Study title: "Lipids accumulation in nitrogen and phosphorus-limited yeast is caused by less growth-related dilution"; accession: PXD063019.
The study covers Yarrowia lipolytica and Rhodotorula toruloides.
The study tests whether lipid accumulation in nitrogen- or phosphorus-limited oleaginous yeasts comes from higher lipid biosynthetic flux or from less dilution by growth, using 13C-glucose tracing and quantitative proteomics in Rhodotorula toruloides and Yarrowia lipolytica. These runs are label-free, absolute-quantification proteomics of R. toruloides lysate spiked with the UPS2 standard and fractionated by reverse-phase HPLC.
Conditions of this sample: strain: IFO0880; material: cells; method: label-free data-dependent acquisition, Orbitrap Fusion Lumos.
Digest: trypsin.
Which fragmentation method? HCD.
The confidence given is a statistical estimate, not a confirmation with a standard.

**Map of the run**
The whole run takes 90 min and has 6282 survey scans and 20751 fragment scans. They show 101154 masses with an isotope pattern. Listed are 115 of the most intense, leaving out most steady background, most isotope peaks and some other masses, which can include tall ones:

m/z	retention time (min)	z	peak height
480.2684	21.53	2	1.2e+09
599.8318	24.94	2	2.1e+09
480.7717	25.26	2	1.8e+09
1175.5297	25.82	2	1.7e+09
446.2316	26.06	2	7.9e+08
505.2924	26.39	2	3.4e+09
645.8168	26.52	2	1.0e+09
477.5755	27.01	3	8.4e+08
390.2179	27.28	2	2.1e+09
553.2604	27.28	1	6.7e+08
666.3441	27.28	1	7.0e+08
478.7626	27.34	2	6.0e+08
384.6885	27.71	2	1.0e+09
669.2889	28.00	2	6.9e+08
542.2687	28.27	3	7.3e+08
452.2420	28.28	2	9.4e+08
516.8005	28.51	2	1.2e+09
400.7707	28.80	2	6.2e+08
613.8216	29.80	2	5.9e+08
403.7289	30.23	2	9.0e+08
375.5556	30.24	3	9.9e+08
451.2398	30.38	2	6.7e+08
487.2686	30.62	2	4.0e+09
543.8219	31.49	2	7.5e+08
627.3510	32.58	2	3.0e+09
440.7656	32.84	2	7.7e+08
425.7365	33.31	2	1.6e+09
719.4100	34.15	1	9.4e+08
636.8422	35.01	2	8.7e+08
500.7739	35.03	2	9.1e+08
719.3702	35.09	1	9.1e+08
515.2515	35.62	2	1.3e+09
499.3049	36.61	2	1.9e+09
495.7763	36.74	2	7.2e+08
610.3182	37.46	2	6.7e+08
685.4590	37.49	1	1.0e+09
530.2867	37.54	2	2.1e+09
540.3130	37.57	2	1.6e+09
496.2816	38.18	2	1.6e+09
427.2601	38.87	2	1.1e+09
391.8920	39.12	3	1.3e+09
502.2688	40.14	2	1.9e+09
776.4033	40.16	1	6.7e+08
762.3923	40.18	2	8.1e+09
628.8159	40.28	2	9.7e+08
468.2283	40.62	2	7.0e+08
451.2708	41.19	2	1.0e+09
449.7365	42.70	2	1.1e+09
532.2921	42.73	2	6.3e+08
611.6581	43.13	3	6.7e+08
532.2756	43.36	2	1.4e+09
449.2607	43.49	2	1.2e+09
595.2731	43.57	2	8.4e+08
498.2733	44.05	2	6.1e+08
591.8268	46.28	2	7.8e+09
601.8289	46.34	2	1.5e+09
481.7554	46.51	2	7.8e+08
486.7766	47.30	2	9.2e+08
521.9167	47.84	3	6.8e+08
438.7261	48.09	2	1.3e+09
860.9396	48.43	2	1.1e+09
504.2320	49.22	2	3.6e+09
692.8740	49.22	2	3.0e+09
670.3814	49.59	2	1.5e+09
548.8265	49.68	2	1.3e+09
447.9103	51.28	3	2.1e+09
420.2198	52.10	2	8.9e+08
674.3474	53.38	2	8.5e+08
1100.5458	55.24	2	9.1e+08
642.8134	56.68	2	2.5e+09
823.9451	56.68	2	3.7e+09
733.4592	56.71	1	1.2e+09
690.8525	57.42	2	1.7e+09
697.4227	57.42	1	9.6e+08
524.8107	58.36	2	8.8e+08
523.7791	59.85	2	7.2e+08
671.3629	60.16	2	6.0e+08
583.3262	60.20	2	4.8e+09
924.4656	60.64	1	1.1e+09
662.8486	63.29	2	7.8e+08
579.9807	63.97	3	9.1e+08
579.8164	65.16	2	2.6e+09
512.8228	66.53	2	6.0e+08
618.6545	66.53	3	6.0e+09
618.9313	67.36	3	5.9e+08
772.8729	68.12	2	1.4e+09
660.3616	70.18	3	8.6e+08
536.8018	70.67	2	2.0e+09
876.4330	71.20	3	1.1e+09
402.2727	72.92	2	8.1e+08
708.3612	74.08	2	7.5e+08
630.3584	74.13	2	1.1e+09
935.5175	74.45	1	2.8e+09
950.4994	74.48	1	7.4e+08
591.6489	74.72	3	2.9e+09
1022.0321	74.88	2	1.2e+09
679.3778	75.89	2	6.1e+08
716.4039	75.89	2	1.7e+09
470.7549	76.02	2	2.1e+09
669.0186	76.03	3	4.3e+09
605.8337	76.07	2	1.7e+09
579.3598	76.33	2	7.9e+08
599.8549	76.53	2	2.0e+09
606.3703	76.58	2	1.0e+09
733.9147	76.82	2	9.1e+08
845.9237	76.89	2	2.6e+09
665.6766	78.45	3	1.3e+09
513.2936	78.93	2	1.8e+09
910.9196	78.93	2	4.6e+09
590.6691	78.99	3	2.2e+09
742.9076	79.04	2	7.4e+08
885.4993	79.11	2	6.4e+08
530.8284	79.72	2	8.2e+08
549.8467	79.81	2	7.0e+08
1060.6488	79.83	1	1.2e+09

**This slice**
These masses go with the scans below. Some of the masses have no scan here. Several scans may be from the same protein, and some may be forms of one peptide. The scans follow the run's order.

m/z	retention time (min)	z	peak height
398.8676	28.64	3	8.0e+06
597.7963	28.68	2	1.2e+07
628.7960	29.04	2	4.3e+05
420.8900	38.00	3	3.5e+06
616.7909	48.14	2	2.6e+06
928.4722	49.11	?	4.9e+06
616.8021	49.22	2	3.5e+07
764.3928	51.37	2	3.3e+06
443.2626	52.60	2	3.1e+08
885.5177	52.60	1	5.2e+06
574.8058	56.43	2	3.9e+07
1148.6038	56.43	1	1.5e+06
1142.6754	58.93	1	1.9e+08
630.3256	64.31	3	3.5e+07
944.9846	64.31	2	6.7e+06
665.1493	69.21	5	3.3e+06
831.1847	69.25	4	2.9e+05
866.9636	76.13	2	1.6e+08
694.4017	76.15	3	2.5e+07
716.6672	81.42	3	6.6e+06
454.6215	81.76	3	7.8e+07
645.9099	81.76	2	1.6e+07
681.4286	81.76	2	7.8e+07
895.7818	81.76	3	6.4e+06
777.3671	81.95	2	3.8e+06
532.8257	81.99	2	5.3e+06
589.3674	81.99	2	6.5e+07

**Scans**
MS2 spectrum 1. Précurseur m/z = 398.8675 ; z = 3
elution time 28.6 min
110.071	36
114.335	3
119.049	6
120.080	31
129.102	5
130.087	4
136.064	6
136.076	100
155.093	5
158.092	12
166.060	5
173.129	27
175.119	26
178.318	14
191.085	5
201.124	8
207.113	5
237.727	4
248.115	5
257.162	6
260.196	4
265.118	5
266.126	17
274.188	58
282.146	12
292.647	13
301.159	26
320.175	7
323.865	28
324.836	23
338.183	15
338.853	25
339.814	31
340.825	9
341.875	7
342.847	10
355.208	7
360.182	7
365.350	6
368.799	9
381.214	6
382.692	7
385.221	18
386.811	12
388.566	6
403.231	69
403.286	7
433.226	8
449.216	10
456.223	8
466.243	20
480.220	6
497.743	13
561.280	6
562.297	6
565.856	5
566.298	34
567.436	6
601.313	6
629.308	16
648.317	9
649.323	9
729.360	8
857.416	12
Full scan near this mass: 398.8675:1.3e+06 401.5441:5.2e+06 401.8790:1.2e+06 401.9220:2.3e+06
Best hit: SIHQYYEVR (99%)
Marked peaks:
m/z 175.119: y1+
m/z 274.188: y2+
m/z 403.231: y3+
m/z 566.298: y4+
m/z 729.360: y5+
m/z 857.416: y6+
m/z 497.743: y7++
m/z 201.124: b2+
m/z 338.183: b3+
m/z 466.243: b4+
m/z 629.308: b5+
m/z 158.092: y1-NH3+
m/z 257.162: y2-NH3+
m/z 385.221: y3-H2O+
m/z 320.175: b3-H2O+
m/z 449.216: b4-NH3+
m/z 173.129: a2+
m/z 601.313: a5+
m/z 266.126: int. HQ
m/z 110.071: H immonium
m/z 136.076: Y immonium

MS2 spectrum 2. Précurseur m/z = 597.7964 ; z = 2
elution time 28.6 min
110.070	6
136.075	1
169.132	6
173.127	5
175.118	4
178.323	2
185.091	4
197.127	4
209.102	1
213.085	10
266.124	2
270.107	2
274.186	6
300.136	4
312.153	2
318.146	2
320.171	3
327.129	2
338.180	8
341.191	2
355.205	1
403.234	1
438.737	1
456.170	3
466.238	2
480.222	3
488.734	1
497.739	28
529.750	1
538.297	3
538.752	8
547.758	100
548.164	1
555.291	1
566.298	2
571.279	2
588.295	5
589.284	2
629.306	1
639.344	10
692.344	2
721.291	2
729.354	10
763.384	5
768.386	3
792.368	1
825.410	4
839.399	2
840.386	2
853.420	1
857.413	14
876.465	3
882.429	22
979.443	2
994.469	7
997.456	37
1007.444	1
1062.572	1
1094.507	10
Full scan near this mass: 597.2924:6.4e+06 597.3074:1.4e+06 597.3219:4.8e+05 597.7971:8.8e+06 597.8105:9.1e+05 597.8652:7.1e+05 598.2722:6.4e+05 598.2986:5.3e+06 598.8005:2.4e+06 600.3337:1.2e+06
Same neutral mass as scan 1, in a different charge state and at about the same time. The peaks in common include scan 1's b5+, y1+, y2+, y3+, y4+, y5+, y6+ and y7++.
Best hit: SIHQYYEVR (99%)
Marked peaks:
m/z 175.118: y1+
m/z 274.186: y2+
m/z 403.234: y3+
m/z 566.298: y4+
m/z 729.354: y5+
m/z 857.413: y6+
m/z 994.469: y7+
m/z 497.739: y7++
m/z 338.180: b3+
m/z 466.238: b4+
m/z 629.306: b5+
m/z 792.368: b6+
m/z 839.399: y6-H2O+
m/z 840.386: y6-NH3+
m/z 488.734: y7-H2O++
m/z 320.171: b3-H2O+
m/z 173.127: a2+
m/z 589.284: prec-NH3++
m/z 110.070: H immonium
m/z 136.075: Y immonium
Looks chimeric with: VPDGGETTVYR (2+), giving b2+ 197.127, b3+ 312.153, y4+ 538.297, y5+ 639.344, y6+ 768.386, y7+ 825.410, y8+ 882.429, y9+ 997.456, y10+ 1094.507

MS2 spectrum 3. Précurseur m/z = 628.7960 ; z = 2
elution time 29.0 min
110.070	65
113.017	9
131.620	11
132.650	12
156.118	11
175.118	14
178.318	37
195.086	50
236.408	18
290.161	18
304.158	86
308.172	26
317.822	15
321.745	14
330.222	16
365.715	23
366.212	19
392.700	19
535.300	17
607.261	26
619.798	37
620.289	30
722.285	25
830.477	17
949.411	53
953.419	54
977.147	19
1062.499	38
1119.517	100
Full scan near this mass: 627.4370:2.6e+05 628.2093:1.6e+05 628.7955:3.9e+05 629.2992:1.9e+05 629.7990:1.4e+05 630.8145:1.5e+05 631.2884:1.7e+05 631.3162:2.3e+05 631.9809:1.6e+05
Best hit: HGLNLDTSDER (99%)
Marked peaks:
m/z 175.118: y1+
m/z 304.158: y2+
m/z 607.261: y5+
m/z 722.285: y6+
m/z 949.411: y8+
m/z 1062.499: y9+
m/z 1119.517: y10+
m/z 195.086: b2+
m/z 308.172: b3+
m/z 535.300: b5+
m/z 953.419: b9+
m/z 290.161: b3-H2O+
m/z 620.289: prec-NH3++
m/z 110.070: H immonium

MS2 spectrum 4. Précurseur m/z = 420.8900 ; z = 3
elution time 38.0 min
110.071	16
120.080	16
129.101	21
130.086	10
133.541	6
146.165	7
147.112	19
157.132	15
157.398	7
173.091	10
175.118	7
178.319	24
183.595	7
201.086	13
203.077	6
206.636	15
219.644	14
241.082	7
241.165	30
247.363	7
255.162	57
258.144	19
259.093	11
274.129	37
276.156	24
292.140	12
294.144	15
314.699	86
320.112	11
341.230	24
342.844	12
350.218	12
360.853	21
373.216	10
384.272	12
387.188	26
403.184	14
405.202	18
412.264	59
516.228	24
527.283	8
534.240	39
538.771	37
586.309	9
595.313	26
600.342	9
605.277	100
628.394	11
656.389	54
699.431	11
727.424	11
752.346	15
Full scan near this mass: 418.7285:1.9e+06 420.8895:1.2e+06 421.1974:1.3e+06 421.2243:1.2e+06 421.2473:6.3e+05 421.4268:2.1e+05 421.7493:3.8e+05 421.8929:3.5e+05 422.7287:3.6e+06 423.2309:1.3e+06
Best hit: ALRAPFAEEEK (99%)
Marked peaks:
m/z 147.112: y1+
m/z 276.156: y2+
m/z 405.202: y3+
m/z 534.240: y4+
m/z 605.277: y5+
m/z 752.346: y6+
m/z 538.771: y9++
m/z 595.313: y10++
m/z 341.230: b3+
m/z 412.264: b4+
m/z 206.636: b4++
m/z 255.162: b5++
m/z 656.389: b6+
m/z 727.424: b7+
m/z 129.101: y1-H2O+
m/z 130.086: y1-NH3+
m/z 258.144: y2-H2O+
m/z 387.188: y3-H2O+
m/z 516.228: y4-H2O+
m/z 586.309: y10-H2O++
m/z 157.132: a2+
m/z 384.272: a4+
m/z 628.394: a6+
m/z 699.431: a7+
m/z 173.091: int. AE-CO
m/z 201.086: int. AE
m/z 241.082: int. EE-H2O
m/z 259.093: int. EE
m/z 120.080: F immonium

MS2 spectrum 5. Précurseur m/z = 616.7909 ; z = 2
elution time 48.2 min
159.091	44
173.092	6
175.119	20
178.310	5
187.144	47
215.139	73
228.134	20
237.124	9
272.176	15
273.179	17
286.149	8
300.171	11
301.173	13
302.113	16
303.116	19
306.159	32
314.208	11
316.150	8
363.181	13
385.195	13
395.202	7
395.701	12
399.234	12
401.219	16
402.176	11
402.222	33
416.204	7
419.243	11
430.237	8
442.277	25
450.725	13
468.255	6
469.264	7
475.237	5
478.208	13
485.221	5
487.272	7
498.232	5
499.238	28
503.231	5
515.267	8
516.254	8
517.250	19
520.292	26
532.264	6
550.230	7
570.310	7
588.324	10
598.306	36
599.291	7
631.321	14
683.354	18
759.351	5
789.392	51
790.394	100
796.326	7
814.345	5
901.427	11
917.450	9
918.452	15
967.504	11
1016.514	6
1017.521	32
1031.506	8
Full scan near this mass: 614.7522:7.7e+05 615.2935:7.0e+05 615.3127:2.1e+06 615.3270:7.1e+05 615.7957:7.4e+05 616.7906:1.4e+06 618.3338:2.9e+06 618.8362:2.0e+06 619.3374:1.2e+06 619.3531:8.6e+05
Best hit: RELC(+47.98)YTIMR (90%)
Marked peaks:
m/z 175.119: y1+
m/z 306.159: y2+
m/z 419.243: y3+
m/z 520.292: y4+
m/z 683.354: y5+
m/z 286.149: b2+
m/z 399.234: b3+
m/z 550.230: b4+
m/z 814.345: b6+
m/z 796.326: b6-H2O+

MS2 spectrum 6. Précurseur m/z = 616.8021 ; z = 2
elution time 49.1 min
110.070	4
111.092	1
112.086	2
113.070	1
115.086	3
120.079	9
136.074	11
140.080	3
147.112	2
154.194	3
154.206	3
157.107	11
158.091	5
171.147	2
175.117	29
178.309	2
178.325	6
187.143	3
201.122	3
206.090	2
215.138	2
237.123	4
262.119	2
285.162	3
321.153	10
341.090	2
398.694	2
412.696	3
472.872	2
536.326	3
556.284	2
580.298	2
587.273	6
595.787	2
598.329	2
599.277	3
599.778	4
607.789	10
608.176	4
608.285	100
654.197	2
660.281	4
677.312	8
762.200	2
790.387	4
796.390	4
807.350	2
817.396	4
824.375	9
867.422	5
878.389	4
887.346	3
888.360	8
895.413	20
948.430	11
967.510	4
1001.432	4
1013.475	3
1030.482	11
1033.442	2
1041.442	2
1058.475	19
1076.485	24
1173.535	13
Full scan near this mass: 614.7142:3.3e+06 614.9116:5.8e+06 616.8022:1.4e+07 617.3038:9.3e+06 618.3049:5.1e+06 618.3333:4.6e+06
Best hit: RQMFNFAYR (99%)
Marked peaks:
m/z 175.117: y1+
m/z 556.284: y4+
m/z 817.396: y6+
m/z 948.430: y7+
m/z 1076.485: y8+
m/z 285.162: b2+
m/z 677.312: b5+
m/z 824.375: b6+
m/z 412.696: b6++
m/z 895.413: b7+
m/z 1058.475: b8+
m/z 157.107: y1-H2O+
m/z 158.091: y1-NH3+
m/z 321.153: y2-NH3+
m/z 660.281: b5-NH3+
m/z 807.350: b6-NH3+
m/z 878.389: b7-NH3+
m/z 1041.442: b8-NH3+
m/z 867.422: a7+
m/z 1030.482: a8+
m/z 607.789: prec-H2O++
m/z 608.285: prec-NH3++
m/z 112.086: R-NH3 immonium
m/z 120.079: F immonium
m/z 136.074: Y immonium

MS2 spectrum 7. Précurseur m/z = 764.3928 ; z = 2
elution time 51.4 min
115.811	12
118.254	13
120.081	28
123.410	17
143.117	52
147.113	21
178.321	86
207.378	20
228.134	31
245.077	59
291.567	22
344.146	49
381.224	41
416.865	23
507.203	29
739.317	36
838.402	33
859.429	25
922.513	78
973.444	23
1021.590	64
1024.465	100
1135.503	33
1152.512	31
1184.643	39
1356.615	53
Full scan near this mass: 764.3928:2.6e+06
Best hit: DEVYVNGASVLPHK (90%)
Marked peaks:
m/z 147.113: y1+
m/z 381.224: y3+
m/z 922.513: y9+
m/z 1021.590: y10+
m/z 1184.643: y11+
m/z 245.077: b2+
m/z 344.146: b3+

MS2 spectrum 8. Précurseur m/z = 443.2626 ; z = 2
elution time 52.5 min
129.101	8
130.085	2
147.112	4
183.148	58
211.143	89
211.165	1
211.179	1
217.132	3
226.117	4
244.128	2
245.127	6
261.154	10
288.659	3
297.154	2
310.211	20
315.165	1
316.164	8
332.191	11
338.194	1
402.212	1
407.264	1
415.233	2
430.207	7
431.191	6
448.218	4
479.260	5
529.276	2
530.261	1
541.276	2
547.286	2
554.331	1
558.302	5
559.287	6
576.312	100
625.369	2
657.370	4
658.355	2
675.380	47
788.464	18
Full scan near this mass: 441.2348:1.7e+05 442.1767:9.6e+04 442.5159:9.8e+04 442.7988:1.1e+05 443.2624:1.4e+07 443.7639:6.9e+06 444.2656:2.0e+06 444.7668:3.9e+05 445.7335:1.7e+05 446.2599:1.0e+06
Best hit: PLVPFANK (99%)
Marked peaks:
m/z 147.112: y1+
m/z 261.154: y2+
m/z 332.191: y3+
m/z 479.260: y4+
m/z 576.312: y5+
m/z 288.659: y5++
m/z 675.380: y6+
m/z 338.194: y6++
m/z 788.464: y7+
m/z 211.143: b2+
m/z 310.211: b3+
m/z 407.264: b4+
m/z 554.331: b5+
m/z 625.369: b6+
m/z 129.101: y1-H2O+
m/z 130.085: y1-NH3+
m/z 244.128: y2-NH3+
m/z 315.165: y3-NH3+
m/z 559.287: y5-NH3+
m/z 658.355: y6-NH3+
m/z 183.148: a2+
m/z 217.132: int. PF-CO
m/z 245.127: int. PF
m/z 316.164: int. PFA
m/z 415.233: int. VPFA
m/z 430.207: int. PFAN

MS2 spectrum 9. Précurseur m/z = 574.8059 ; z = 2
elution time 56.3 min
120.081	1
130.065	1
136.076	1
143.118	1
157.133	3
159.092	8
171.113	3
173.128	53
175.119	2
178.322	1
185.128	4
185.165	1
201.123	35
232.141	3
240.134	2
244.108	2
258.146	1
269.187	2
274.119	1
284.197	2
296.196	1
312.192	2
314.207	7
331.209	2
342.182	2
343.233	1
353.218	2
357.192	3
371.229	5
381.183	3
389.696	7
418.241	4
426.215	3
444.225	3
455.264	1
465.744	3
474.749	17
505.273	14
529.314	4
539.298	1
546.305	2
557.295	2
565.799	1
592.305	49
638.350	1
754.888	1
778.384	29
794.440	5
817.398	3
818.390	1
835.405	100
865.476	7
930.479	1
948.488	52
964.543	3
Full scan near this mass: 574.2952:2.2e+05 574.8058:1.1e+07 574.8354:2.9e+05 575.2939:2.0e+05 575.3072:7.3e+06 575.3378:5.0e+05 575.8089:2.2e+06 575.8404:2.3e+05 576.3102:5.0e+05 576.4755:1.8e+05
Best hit: SIIGWSSSVGR (99%)
Marked peaks:
m/z 175.119: y1+
m/z 232.141: y2+
m/z 331.209: y3+
m/z 418.241: y4+
m/z 505.273: y5+
m/z 592.305: y6+
m/z 778.384: y7+
m/z 389.696: y7++
m/z 835.405: y8+
m/z 948.488: y9+
m/z 474.749: y9++
m/z 201.123: b2+
m/z 314.207: b3+
m/z 371.229: b4+
m/z 381.183: y7-NH3++
m/z 817.398: y8-H2O+
m/z 930.479: y9-H2O+
m/z 465.744: y9-H2O++
m/z 296.196: b3-H2O+
m/z 353.218: b4-H2O+
m/z 539.298: b5-H2O+
m/z 173.128: a2+
m/z 343.233: a4+
m/z 565.799: prec-H2O++
m/z 143.118: int. IG-CO
m/z 171.113: int. IG
m/z 244.108: int. GW
m/z 274.119: int. WS
m/z 284.197: int. IIG
m/z 357.192: int. IGW
m/z 444.225: int. IGWS
m/z 159.092: W immonium

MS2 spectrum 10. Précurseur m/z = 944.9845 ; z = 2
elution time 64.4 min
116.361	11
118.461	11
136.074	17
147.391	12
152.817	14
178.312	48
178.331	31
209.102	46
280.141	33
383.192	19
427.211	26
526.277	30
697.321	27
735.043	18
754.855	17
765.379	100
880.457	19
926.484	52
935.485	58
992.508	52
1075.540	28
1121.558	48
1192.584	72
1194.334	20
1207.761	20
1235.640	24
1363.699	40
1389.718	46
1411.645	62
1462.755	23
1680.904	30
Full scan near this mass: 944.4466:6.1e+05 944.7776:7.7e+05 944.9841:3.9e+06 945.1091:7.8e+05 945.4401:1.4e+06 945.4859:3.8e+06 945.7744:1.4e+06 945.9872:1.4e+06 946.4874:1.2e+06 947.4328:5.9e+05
Best hit: AHAFVQSSIIGWSSSVGR (90%)
Marked peaks:
m/z 1235.640: y12+
m/z 1363.699: y13+
m/z 1462.755: y14+
m/z 209.102: b2+
m/z 280.141: b3+
m/z 427.211: b4+
m/z 526.277: b5+

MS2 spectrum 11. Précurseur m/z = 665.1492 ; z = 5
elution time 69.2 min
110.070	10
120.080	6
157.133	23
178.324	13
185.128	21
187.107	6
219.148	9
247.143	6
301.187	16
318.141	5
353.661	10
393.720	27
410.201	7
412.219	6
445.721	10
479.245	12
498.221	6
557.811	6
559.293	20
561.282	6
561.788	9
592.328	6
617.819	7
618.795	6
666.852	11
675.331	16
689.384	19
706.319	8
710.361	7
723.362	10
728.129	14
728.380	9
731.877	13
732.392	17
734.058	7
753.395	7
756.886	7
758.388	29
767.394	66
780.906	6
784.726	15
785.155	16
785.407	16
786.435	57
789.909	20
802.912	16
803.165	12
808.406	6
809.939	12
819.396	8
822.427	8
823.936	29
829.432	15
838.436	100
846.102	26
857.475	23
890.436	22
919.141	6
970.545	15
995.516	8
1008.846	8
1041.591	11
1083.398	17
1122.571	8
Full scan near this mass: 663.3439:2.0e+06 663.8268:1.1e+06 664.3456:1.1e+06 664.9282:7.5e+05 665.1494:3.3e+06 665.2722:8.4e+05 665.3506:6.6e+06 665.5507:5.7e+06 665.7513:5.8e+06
Best hit: LALDGPPHSPHPLSNLPN(+0.98)GLDHALAPPLSSGTK (98%)
Marked peaks:
m/z 479.245: y5+
m/z 592.328: y6+
m/z 689.384: y7+
m/z 786.435: y8+
m/z 393.720: y8++
m/z 857.475: y9+
m/z 970.545: y10+
m/z 1041.591: y11+
m/z 732.392: y15++
m/z 789.909: y16++
m/z 838.436: y17++
m/z 559.293: y17+++
m/z 995.516: y20++
m/z 734.058: y22+++
m/z 919.141: y27+++
m/z 1008.846: y30+++
m/z 185.128: b2+
m/z 1122.571: b11+
m/z 561.788: b11++
m/z 666.852: b13++
m/z 767.394: b15++
m/z 823.936: b16++
m/z 784.726: b23+++
m/z 822.427: b24+++
m/z 846.102: b25+++
m/z 780.906: y16-H2O++
m/z 829.432: y17-H2O++
m/z 758.388: b15-H2O++
m/z 157.133: a2+
m/z 412.219: int. PLSN
m/z 498.221: int. PN(+0.98)GLD
m/z 110.070: H immonium

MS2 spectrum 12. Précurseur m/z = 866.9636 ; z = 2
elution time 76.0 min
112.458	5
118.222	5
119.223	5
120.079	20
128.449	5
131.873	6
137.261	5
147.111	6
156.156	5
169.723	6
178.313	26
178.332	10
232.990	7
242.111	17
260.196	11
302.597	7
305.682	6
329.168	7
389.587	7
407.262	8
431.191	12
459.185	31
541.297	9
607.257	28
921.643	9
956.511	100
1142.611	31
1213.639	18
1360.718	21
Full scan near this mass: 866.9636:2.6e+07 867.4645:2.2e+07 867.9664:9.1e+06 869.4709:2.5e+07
Best hit: STALFASVPQNLDTLR (90%)
Marked peaks:
m/z 956.511: y8+
m/z 1142.611: y10+
m/z 1213.639: y11+
m/z 1360.718: y12+
m/z 242.111: b3-H2O+
m/z 120.079: F immonium

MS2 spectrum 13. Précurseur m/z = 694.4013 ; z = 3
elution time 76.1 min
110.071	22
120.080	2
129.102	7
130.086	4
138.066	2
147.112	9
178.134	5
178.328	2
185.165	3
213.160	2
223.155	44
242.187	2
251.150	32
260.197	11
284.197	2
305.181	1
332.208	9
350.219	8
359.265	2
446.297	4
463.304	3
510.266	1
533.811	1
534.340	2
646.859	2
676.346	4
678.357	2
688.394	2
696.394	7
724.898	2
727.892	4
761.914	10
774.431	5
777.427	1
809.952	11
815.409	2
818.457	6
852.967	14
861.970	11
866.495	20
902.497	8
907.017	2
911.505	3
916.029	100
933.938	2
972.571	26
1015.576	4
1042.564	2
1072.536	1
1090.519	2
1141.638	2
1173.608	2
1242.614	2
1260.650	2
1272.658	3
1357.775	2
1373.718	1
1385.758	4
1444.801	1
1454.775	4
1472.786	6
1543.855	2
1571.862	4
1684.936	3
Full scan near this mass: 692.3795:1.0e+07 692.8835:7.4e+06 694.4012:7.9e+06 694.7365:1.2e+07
Best hit: HIVLAVNYRPEVMISVLK (99%)
Marked peaks:
m/z 147.112: y1+
m/z 260.197: y2+
m/z 359.265: y3+
m/z 446.297: y4+
m/z 1015.576: y9+
m/z 724.898: y12++
m/z 774.431: y13++
m/z 809.952: y14++
m/z 866.495: y15++
m/z 916.029: y16++
m/z 972.571: y17++
m/z 251.150: b2+
m/z 350.219: b3+
m/z 463.304: b4+
m/z 534.340: b5+
m/z 533.811: b9++
m/z 646.859: b11++
m/z 696.394: b12++
m/z 761.914: b13++
m/z 818.457: b14++
m/z 861.970: b15++
m/z 911.505: b16++
m/z 129.102: y1-H2O+
m/z 130.086: y1-NH3+
m/z 242.187: y2-H2O+
m/z 907.017: y16-H2O++
m/z 332.208: b3-H2O+
m/z 852.967: b15-H2O++
m/z 902.497: b16-H2O++
m/z 223.155: a2+
m/z 688.394: prec-H2O+++
m/z 185.165: int. IV-CO
m/z 213.160: int. IV
m/z 284.197: int. VLA
m/z 110.071: H immonium

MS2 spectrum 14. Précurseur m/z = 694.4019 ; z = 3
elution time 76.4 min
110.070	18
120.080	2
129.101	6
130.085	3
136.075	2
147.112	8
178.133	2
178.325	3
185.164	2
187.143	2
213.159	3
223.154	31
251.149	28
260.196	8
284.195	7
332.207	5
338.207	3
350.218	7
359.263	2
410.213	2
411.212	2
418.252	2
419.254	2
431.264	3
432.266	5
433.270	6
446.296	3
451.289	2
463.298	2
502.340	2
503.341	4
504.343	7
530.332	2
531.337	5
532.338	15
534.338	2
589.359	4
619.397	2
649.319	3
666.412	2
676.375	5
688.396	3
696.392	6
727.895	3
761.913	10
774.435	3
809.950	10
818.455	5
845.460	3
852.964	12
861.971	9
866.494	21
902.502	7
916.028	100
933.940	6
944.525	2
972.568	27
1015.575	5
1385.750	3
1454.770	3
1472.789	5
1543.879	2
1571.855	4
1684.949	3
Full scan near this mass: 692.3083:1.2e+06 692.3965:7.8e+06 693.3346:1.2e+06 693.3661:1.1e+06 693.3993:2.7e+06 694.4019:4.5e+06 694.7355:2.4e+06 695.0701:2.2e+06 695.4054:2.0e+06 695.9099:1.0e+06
Same precursor as scan 13 and at about the same time. Recurring here: that scan's y3+, y4+, y9+, y13++, y14++, y15++, y16++ and y17++.
Best hit: HIVLAVNYRPEVMISVLK (99%)
Marked peaks:
m/z 147.112: y1+
m/z 260.196: y2+
m/z 359.263: y3+
m/z 446.296: y4+
m/z 1015.575: y9+
m/z 774.435: y13++
m/z 809.950: y14++
m/z 866.494: y15++
m/z 916.028: y16++
m/z 972.568: y17++
m/z 251.149: b2+
m/z 350.218: b3+
m/z 463.298: b4+
m/z 534.338: b5+
m/z 696.392: b12++
m/z 761.913: b13++
m/z 818.455: b14++
m/z 861.971: b15++
m/z 129.101: y1-H2O+
m/z 130.085: y1-NH3+
m/z 332.207: b3-H2O+
m/z 852.964: b15-H2O++
m/z 902.502: b16-H2O++
m/z 223.154: a2+
m/z 688.396: prec-H2O+++
m/z 185.164: int. IV-CO
m/z 213.159: int. IV
m/z 284.195: int. VLA
m/z 110.070: H immonium
m/z 136.075: Y immonium

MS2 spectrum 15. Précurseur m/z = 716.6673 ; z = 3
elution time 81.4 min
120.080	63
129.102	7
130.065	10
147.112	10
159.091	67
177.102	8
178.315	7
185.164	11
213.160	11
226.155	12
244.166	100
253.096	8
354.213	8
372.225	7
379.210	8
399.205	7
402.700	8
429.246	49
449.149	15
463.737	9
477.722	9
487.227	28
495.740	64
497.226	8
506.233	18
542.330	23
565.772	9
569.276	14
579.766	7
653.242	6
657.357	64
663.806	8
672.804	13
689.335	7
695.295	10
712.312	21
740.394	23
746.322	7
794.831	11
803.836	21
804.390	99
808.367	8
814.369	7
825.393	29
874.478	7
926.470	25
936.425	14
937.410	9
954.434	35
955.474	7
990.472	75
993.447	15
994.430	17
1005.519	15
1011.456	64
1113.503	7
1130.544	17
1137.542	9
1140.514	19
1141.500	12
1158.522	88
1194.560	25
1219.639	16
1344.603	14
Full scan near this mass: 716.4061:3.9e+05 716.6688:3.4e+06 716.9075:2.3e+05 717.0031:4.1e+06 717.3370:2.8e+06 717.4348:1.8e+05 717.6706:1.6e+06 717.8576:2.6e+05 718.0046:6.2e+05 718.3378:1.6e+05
Best hit: QLHSMDLEGFWM(+15.99)DIGQPK (99%)
Marked peaks:
m/z 147.112: y1+
m/z 244.166: y2+
m/z 372.225: y3+
m/z 429.246: y4+
m/z 542.330: y5+
m/z 657.357: y6+
m/z 804.390: y7+
m/z 402.700: y7++
m/z 990.472: y8+
m/z 495.740: y8++
m/z 1137.542: y9+
m/z 569.276: y9++
m/z 1194.560: y10+
m/z 379.210: b3+
m/z 712.312: b6+
m/z 825.393: b7+
m/z 954.434: b8+
m/z 477.722: b8++
m/z 1011.456: b9+
m/z 506.233: b9++
m/z 1158.522: b10+
m/z 579.766: b10++
m/z 1344.603: b11+
m/z 672.804: b11++
m/z 746.322: b12++
m/z 803.836: b13++
m/z 129.102: y1-H2O+
m/z 226.155: y2-H2O+
m/z 354.213: y3-H2O+
m/z 740.394: y7-CH4SO+
m/z 926.470: y8-CH4SO+
m/z 463.737: y8-CH4SO++
m/z 487.227: y8-NH3++
m/z 808.367: b7-NH3+
m/z 936.425: b8-H2O+
m/z 937.410: b8-NH3+
m/z 993.447: b9-H2O+
m/z 994.430: b9-NH3+
m/z 497.226: b9-H2O++
m/z 1140.514: b10-H2O+
m/z 1141.500: b10-NH3+
m/z 663.806: b11-H2O++
m/z 794.831: b13-H2O++
m/z 449.149: int. WM(+15.99)D
m/z 120.080: F immonium
m/z 159.091: W immonium

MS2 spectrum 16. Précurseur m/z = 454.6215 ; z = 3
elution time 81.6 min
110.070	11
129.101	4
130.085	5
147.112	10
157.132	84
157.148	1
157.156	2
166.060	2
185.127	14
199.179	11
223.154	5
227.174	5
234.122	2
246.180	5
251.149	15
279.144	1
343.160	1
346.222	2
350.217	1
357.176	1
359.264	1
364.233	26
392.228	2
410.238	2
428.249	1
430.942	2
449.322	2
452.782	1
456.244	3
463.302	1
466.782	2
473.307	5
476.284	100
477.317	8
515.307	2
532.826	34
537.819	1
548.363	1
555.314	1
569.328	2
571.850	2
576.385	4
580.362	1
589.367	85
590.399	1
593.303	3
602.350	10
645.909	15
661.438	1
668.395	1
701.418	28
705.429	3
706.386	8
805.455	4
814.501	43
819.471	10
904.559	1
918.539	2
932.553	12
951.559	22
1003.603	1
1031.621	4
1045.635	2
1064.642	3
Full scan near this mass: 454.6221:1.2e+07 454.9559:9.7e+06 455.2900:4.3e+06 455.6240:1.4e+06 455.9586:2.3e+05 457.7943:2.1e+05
Best hit: AIILHLVENLVK (99%)
Marked peaks:
m/z 147.112: y1+
m/z 246.180: y2+
m/z 359.264: y3+
m/z 473.307: y4+
m/z 602.350: y5+
m/z 701.418: y6+
m/z 814.501: y7+
m/z 951.559: y8+
m/z 476.284: y8++
m/z 1064.642: y9+
m/z 532.826: y9++
m/z 589.367: y10++
m/z 645.909: y11++
m/z 430.942: y11+++
m/z 185.127: b2+
m/z 661.438: b6+
m/z 129.101: y1-H2O+
m/z 130.085: y1-NH3+
m/z 580.362: y10-H2O++
m/z 157.132: a2+
m/z 199.179: int. II-CO
m/z 223.154: int. LH-CO
m/z 227.174: int. II
m/z 251.149: int. LH
m/z 343.160: int. VEN
m/z 350.217: int. HLV
m/z 357.176: int. ENL
m/z 364.233: int. ILH
m/z 456.244: int. LVEN
m/z 463.302: int. LHLV
m/z 477.317: int. IILH
m/z 110.070: H immonium

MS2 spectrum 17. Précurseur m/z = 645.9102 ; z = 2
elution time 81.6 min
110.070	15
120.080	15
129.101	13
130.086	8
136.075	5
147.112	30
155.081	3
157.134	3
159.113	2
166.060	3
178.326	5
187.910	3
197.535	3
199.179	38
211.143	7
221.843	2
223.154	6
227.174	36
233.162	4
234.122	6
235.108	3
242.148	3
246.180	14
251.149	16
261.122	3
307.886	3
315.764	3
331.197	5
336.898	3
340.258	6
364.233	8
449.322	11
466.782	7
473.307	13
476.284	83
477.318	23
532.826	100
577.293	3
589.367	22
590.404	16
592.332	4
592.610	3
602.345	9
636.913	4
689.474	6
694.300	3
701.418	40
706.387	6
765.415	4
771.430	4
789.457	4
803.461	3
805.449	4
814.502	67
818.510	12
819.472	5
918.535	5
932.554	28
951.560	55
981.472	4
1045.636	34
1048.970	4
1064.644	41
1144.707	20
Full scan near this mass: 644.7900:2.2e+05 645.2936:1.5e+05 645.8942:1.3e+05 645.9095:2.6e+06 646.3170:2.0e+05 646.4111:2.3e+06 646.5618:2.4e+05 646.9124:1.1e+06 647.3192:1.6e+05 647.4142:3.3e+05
Compared with scan 16, the neutral mass is about 71.04 Da lighter. The two peak together, so the shorter may have broken off the longer in the ion source. Recurring here: that scan's y5+, y6+, y7+, y8+, y8++, y9+, y9++ and y10++. Shifted by that mass: that scan's b6+ to 590.404 (b5+ here).
Best hit: IILHLVENLVK (99%)
Marked peaks:
m/z 147.112: y1+
m/z 246.180: y2+
m/z 473.307: y4+
m/z 602.345: y5+
m/z 701.418: y6+
m/z 814.502: y7+
m/z 951.560: y8+
m/z 476.284: y8++
m/z 1064.644: y9+
m/z 532.826: y9++
m/z 589.367: y10++
m/z 227.174: b2+
m/z 340.258: b3+
m/z 477.318: b4+
m/z 590.404: b5+
m/z 689.474: b6+
m/z 818.510: b7+
m/z 932.554: b8+
m/z 466.782: b8++
m/z 1045.636: b9+
m/z 1144.707: b10+
m/z 129.101: y1-H2O+
m/z 130.086: y1-NH3+
m/z 199.179: a2+
m/z 449.322: a4+
m/z 223.154: int. LH-CO
m/z 251.149: int. LH
m/z 364.233: int. ILH
m/z 110.070: H immonium

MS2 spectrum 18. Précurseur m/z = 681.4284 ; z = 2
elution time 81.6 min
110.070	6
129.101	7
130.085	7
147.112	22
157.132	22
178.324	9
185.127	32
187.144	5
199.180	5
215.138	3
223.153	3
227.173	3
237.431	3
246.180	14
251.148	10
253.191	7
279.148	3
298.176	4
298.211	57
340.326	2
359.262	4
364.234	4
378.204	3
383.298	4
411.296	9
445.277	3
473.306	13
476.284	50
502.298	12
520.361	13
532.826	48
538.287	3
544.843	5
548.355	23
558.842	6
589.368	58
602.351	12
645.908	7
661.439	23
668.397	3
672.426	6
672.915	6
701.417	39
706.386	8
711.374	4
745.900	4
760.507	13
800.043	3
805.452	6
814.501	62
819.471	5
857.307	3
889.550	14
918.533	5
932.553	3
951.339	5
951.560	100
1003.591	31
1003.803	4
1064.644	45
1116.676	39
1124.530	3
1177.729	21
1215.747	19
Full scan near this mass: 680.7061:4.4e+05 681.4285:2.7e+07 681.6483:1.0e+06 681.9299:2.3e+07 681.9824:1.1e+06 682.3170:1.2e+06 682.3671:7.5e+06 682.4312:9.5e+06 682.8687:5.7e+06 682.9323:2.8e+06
The same neutral mass as scan 16, in a different charge state and at about the same time. Shared peaks include scan 16's y6+, y7+, y8+, y8++, y9+, y9++, y10++ and y11++.
Best hit: AIILHLVENLVK (99%)
Marked peaks:
m/z 147.112: y1+
m/z 246.180: y2+
m/z 359.262: y3+
m/z 473.306: y4+
m/z 602.351: y5+
m/z 701.417: y6+
m/z 814.501: y7+
m/z 951.560: y8+
m/z 476.284: y8++
m/z 1064.644: y9+
m/z 532.826: y9++
m/z 1177.729: y10+
m/z 589.368: y10++
m/z 645.908: y11++
m/z 185.127: b2+
m/z 298.211: b3+
m/z 411.296: b4+
m/z 548.355: b5+
m/z 661.439: b6+
m/z 760.507: b7+
m/z 889.550: b8+
m/z 445.277: b8++
m/z 1003.591: b9+
m/z 502.298: b9++
m/z 1116.676: b10+
m/z 558.842: b10++
m/z 1215.747: b11+
m/z 129.101: y1-H2O+
m/z 130.085: y1-NH3+
m/z 157.132: a2+
m/z 383.298: a4+
m/z 520.361: a5+
m/z 672.426: prec-H2O++
m/z 672.915: prec-NH3++
m/z 199.180: int. II-CO
m/z 223.153: int. LH-CO
m/z 227.173: int. II
m/z 251.148: int. LH
m/z 364.234: int. ILH
m/z 110.070: H immonium

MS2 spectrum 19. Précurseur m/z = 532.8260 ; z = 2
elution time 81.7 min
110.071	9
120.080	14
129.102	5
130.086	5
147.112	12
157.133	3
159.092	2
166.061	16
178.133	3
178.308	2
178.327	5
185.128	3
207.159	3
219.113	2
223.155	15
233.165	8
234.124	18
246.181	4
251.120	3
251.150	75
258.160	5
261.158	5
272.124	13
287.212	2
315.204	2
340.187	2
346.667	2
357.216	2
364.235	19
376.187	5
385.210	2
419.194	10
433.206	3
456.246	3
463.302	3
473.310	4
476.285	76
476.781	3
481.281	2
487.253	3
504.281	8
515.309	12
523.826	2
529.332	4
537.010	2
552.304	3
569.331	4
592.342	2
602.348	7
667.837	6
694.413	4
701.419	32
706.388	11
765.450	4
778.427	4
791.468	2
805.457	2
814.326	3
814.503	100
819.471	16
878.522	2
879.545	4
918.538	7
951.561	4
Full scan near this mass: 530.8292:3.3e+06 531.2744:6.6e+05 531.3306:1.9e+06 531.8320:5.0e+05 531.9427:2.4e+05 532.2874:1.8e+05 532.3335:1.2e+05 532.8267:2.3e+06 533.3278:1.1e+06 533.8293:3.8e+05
Compared with scan 17, this peptide measures about 226.17 Da lighter. Shared peaks include that scan's y1+, y2+, y4+, y5+, y6+, y7+, y8+ and y8++. Shifted by that mass: scan 17's b4+ to 251.150 (b2+ here), b5+ to 364.235 (b3+ here), b6+ to 463.302 (b4+ here), b7+ to 592.342 (b5+ here), b8+ to 706.388 (b6+ here).
Best hit: LHLVENLVK (99%)
Marked peaks:
m/z 147.112: y1+
m/z 246.181: y2+
m/z 473.310: y4+
m/z 602.348: y5+
m/z 701.419: y6+
m/z 814.503: y7+
m/z 951.561: y8+
m/z 476.285: y8++
m/z 251.150: b2+
m/z 364.235: b3+
m/z 463.302: b4+
m/z 592.342: b5+
m/z 706.388: b6+
m/z 819.471: b7+
m/z 918.538: b8+
m/z 129.102: y1-H2O+
m/z 130.086: y1-NH3+
m/z 223.155: a2+
m/z 523.826: prec-H2O++
m/z 456.246: int. LVEN
m/z 110.071: H immonium

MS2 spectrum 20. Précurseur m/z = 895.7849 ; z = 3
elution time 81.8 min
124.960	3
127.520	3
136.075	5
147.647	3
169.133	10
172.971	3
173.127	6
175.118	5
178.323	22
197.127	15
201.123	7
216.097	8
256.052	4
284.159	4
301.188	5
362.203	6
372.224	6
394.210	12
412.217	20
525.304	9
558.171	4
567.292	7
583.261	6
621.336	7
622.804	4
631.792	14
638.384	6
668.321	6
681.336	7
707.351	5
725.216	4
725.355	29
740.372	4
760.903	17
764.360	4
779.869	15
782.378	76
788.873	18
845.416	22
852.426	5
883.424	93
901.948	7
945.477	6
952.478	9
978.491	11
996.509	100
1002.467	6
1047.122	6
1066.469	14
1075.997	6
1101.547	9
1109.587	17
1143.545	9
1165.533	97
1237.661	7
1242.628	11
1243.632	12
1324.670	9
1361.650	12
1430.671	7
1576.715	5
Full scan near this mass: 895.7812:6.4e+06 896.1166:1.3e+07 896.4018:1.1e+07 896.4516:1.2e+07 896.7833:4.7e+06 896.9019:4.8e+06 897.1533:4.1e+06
Best hit: YSM(+15.99)FPHSSLVPVSQILTGGTSSFAR (99%)
Marked peaks:
m/z 175.118: y1+
m/z 567.292: y5+
m/z 725.355: y7+
m/z 782.378: y8+
m/z 883.424: y9+
m/z 996.509: y10+
m/z 1109.587: y11+
m/z 1237.661: y12+
m/z 1324.670: y13+
m/z 760.903: y15++
m/z 1066.469: b9+
m/z 1165.533: b10+
m/z 583.261: b10++
m/z 631.792: b11++
m/z 1361.650: b12+
m/z 681.336: b12++
m/z 788.873: b14++
m/z 845.416: b15++
m/z 901.948: b16++
m/z 952.478: b17++
m/z 707.351: y7-H2O+
m/z 764.360: y8-H2O+
m/z 978.491: y10-H2O+
m/z 1002.467: b9-CH4SO+
m/z 1430.671: b13-H2O+
m/z 779.869: b14-H2O++
m/z 169.133: int. VP-CO
m/z 173.127: int. SL-CO
m/z 197.127: int. VP
m/z 201.123: int. SL
m/z 216.097: int. SQ
m/z 284.159: int. PVS
m/z 412.217: int. PVSQ
m/z 525.304: int. PVSQI
m/z 621.336: int. PHSSLV
m/z 638.384: int. PVSQIL
m/z 136.075: Y immonium

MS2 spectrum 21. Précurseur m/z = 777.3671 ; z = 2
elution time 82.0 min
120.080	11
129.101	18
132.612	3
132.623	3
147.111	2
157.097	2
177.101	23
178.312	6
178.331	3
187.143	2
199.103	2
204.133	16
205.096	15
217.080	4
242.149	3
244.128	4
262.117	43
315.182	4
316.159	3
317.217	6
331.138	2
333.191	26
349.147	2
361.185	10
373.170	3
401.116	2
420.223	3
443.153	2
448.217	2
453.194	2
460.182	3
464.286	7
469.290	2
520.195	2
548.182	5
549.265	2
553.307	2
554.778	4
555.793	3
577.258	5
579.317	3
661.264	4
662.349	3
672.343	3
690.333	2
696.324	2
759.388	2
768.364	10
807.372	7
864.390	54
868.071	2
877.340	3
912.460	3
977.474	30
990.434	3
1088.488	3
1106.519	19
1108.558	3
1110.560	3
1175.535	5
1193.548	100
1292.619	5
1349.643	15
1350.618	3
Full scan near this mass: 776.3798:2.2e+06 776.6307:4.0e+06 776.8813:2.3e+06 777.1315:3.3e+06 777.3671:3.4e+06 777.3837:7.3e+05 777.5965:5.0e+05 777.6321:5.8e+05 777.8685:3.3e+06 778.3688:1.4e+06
Best hit: GFGVSEIGC(+125.05)DFIGK (99%)
Marked peaks:
m/z 147.111: y1+
m/z 204.133: y2+
m/z 317.217: y3+
m/z 464.286: y4+
m/z 579.317: y5+
m/z 807.372: y6+
m/z 864.390: y7+
m/z 977.474: y8+
m/z 1106.519: y9+
m/z 1193.548: y10+
m/z 1292.619: y11+
m/z 1349.643: y12+
m/z 205.096: b2+
m/z 262.117: b3+
m/z 361.185: b4+
m/z 448.217: b5+
m/z 577.258: b6+
m/z 690.333: b7+
m/z 1350.618: b12+
m/z 129.101: y1-H2O+
m/z 1088.488: y9-H2O+
m/z 1175.535: y10-H2O+
m/z 672.343: b7-H2O+
m/z 177.101: a2+
m/z 333.191: a4+
m/z 420.223: a5+
m/z 549.265: a6+
m/z 662.349: a7+
m/z 768.364: prec-H2O++
m/z 157.097: int. GV
m/z 217.080: int. SE
m/z 244.128: int. GVS
m/z 373.170: int. GVSE
m/z 548.182: int. GC(+125.05)DF
m/z 120.080: F immonium

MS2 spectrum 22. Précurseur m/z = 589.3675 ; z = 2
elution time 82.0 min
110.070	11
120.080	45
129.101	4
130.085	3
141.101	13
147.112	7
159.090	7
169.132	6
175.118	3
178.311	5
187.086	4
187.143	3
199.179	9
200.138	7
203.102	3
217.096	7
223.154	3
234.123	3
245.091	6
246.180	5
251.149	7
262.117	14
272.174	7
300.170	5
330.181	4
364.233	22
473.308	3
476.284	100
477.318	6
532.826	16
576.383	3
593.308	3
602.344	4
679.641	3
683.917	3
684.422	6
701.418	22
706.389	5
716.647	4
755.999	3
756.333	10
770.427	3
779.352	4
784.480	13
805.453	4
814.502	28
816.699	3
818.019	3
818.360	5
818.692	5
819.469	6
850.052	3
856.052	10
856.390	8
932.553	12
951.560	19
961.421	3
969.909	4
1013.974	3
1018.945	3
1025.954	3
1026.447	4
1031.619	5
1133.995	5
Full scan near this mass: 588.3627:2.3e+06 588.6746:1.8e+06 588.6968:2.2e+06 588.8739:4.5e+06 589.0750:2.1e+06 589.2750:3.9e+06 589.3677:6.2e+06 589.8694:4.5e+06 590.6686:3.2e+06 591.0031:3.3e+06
Against scan 19, this peptide measures about 113.08 Da heavier. The two peak together, so the shorter may have broken off the longer in the ion source. Shared peaks include that scan's y1+, y2+, y4+, y5+, y6+, y7+, y8+ and y8++. Moved by the same mass: that scan's b2+ to 364.233 (b3+ here), b3+ to 477.318 (b4+ here), b4+ to 576.383 (b5+ here), b6+ to 819.469 (b7+ here), b7+ to 932.553 (b8+ here).
Best hit: ILHLVENLVK (99%)
Marked peaks:
m/z 147.112: y1+
m/z 246.180: y2+
m/z 473.308: y4+
m/z 602.344: y5+
m/z 701.418: y6+
m/z 814.502: y7+
m/z 951.560: y8+
m/z 476.284: y8++
m/z 532.826: y9++
m/z 364.233: b3+
m/z 477.318: b4+
m/z 576.383: b5+
m/z 819.469: b7+
m/z 932.553: b8+
m/z 1031.619: b9+
m/z 129.101: y1-H2O+
m/z 130.085: y1-NH3+
m/z 199.179: a2+
m/z 223.154: int. LH-CO
m/z 251.149: int. LH
m/z 110.070: H immonium

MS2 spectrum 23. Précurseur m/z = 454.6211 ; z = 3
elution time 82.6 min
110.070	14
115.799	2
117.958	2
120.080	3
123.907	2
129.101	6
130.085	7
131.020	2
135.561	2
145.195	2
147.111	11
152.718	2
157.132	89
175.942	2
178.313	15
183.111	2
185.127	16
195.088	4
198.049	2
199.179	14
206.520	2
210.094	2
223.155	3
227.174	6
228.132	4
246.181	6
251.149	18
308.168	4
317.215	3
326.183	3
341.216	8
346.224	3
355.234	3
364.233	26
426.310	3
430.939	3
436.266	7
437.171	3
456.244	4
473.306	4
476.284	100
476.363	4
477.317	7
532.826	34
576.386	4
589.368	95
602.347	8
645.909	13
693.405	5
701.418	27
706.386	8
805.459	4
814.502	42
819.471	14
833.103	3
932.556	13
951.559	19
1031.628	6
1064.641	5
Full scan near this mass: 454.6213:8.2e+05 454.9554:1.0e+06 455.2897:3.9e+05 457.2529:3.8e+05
Same neutral mass as scan 18, in a different charge state. The peaks in common include scan 18's y6+, y7+, y8+, y8++, y9+, y9++, y10++ and y11++.
Best hit: AIILHLVENLVK (99%)
Marked peaks:
m/z 147.111: y1+
m/z 246.181: y2+
m/z 473.306: y4+
m/z 602.347: y5+
m/z 701.418: y6+
m/z 814.502: y7+
m/z 951.559: y8+
m/z 476.284: y8++
m/z 1064.641: y9+
m/z 532.826: y9++
m/z 589.368: y10++
m/z 645.909: y11++
m/z 430.939: y11+++
m/z 185.127: b2+
m/z 129.101: y1-H2O+
m/z 130.085: y1-NH3+
m/z 157.132: a2+
m/z 199.179: int. II-CO
m/z 223.155: int. LH-CO
m/z 227.174: int. II
m/z 228.132: int. NL
m/z 251.149: int. LH
m/z 364.233: int. ILH
m/z 456.244: int. LVEN
m/z 477.317: int. IILH
m/z 110.070: H immonium

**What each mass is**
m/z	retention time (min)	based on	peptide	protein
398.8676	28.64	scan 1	SIHQYYEVR	Protein kinase-like domain-containing protein (A0A2T0AAX0)
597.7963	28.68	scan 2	SIHQYYEVR	Protein kinase-like domain-containing protein (A0A2T0AAX0)
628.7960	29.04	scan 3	HGLNLDTSDER	Uncharacterized protein (A0A0K3CD47)
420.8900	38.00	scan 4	ALRAPFAEEEK	Uncharacterized protein (A0A0K3CD47)
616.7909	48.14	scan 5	RELC(+47.98)YTIMR	Uncharacterized protein (A0A0K3CD47)
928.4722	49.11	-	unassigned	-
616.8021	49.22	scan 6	RQMFNFAYR	Uncharacterized protein (A0A0K3CD47)
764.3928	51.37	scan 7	DEVYVNGASVLPHK	mannose-1-phosphate guanylyltransferase (A0A061AYE4)
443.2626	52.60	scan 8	PLVPFANK	mannose-1-phosphate guanylyltransferase (A0A061AYE4)
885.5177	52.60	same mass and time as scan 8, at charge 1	PLVPFANK	mannose-1-phosphate guanylyltransferase (A0A061AYE4)
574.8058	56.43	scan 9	SIIGWSSSVGR	mannose-1-phosphate guanylyltransferase (A0A061AYE4)
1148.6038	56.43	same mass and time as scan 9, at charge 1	SIIGWSSSVGR	mannose-1-phosphate guanylyltransferase (A0A061AYE4)
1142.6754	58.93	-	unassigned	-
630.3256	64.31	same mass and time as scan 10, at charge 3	AHAFVQSSIIGWSSSVGR	mannose-1-phosphate guanylyltransferase (A0A061AYE4)
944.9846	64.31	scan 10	AHAFVQSSIIGWSSSVGR	mannose-1-phosphate guanylyltransferase (A0A061AYE4)
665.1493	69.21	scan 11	LALDGPPHSPHPLSNLPN(+0.98)GLDHALAPPLSSGTK	Protein kinase-like domain-containing protein (A0A2T0AAX0)
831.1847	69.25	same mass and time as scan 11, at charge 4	LALDGPPHSPHPLSNLPN(+0.98)GLDHALAPPLSSGTK	Protein kinase-like domain-containing protein (A0A2T0AAX0)
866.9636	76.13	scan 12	STALFASVPQNLDTLR	Uncharacterized protein (A0A0K3CD47)
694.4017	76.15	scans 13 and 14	HIVLAVNYRPEVMISVLK	mannose-1-phosphate guanylyltransferase (A0A061AYE4)
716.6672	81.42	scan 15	QLHSMDLEGFWM(+15.99)DIGQPK	mannose-1-phosphate guanylyltransferase (A0A061AYE4)
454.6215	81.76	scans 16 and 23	AIILHLVENLVK	mannose-1-phosphate guanylyltransferase (A0A061AYE4)
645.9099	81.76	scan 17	IILHLVENLVK	mannose-1-phosphate guanylyltransferase (A0A061AYE4)
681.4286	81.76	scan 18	AIILHLVENLVK	mannose-1-phosphate guanylyltransferase (A0A061AYE4)
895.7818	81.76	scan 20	YSM(+15.99)FPHSSLVPVSQILTGGTSSFAR	Uncharacterized protein (A0A0K3CD47)
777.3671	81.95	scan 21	GFGVSEIGC(+125.05)DFIGK	Protein kinase-like domain-containing protein (A0A2T0AAX0)
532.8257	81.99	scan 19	LHLVENLVK	mannose-1-phosphate guanylyltransferase (A0A061AYE4)
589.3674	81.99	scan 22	ILHLVENLVK	mannose-1-phosphate guanylyltransferase (A0A061AYE4)

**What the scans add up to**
- Scans 1, 2, 11 and 21: 3 peptides of Protein kinase-like domain-containing protein (AAT19DRAFT_14180, A0A2T0AAX0). These scans cover residues 214-222, 447-460 and 554-586 of its 798 residues.
- Scans 3, 4, 5, 6, 12 and 20: 6 peptides of Uncharacterized protein (FGENESH: predicted gene_5.224, A0A0K3CD47). These scans cover residues 200-219, 243-251, 408-448 and 511-521 of its 858 residues.
- Scans 7, 8, 9, 10, 13, 14, 15, 16, 17, 18, 19, 22 and 23: 10 peptides of mannose-1-phosphate guanylyltransferase (FGENESH: predicted gene_6.417, A0A061AYE4). These scans cover residues 28-47, 52-69, 210-227, 307-324 and 342-355 of its 368 residues.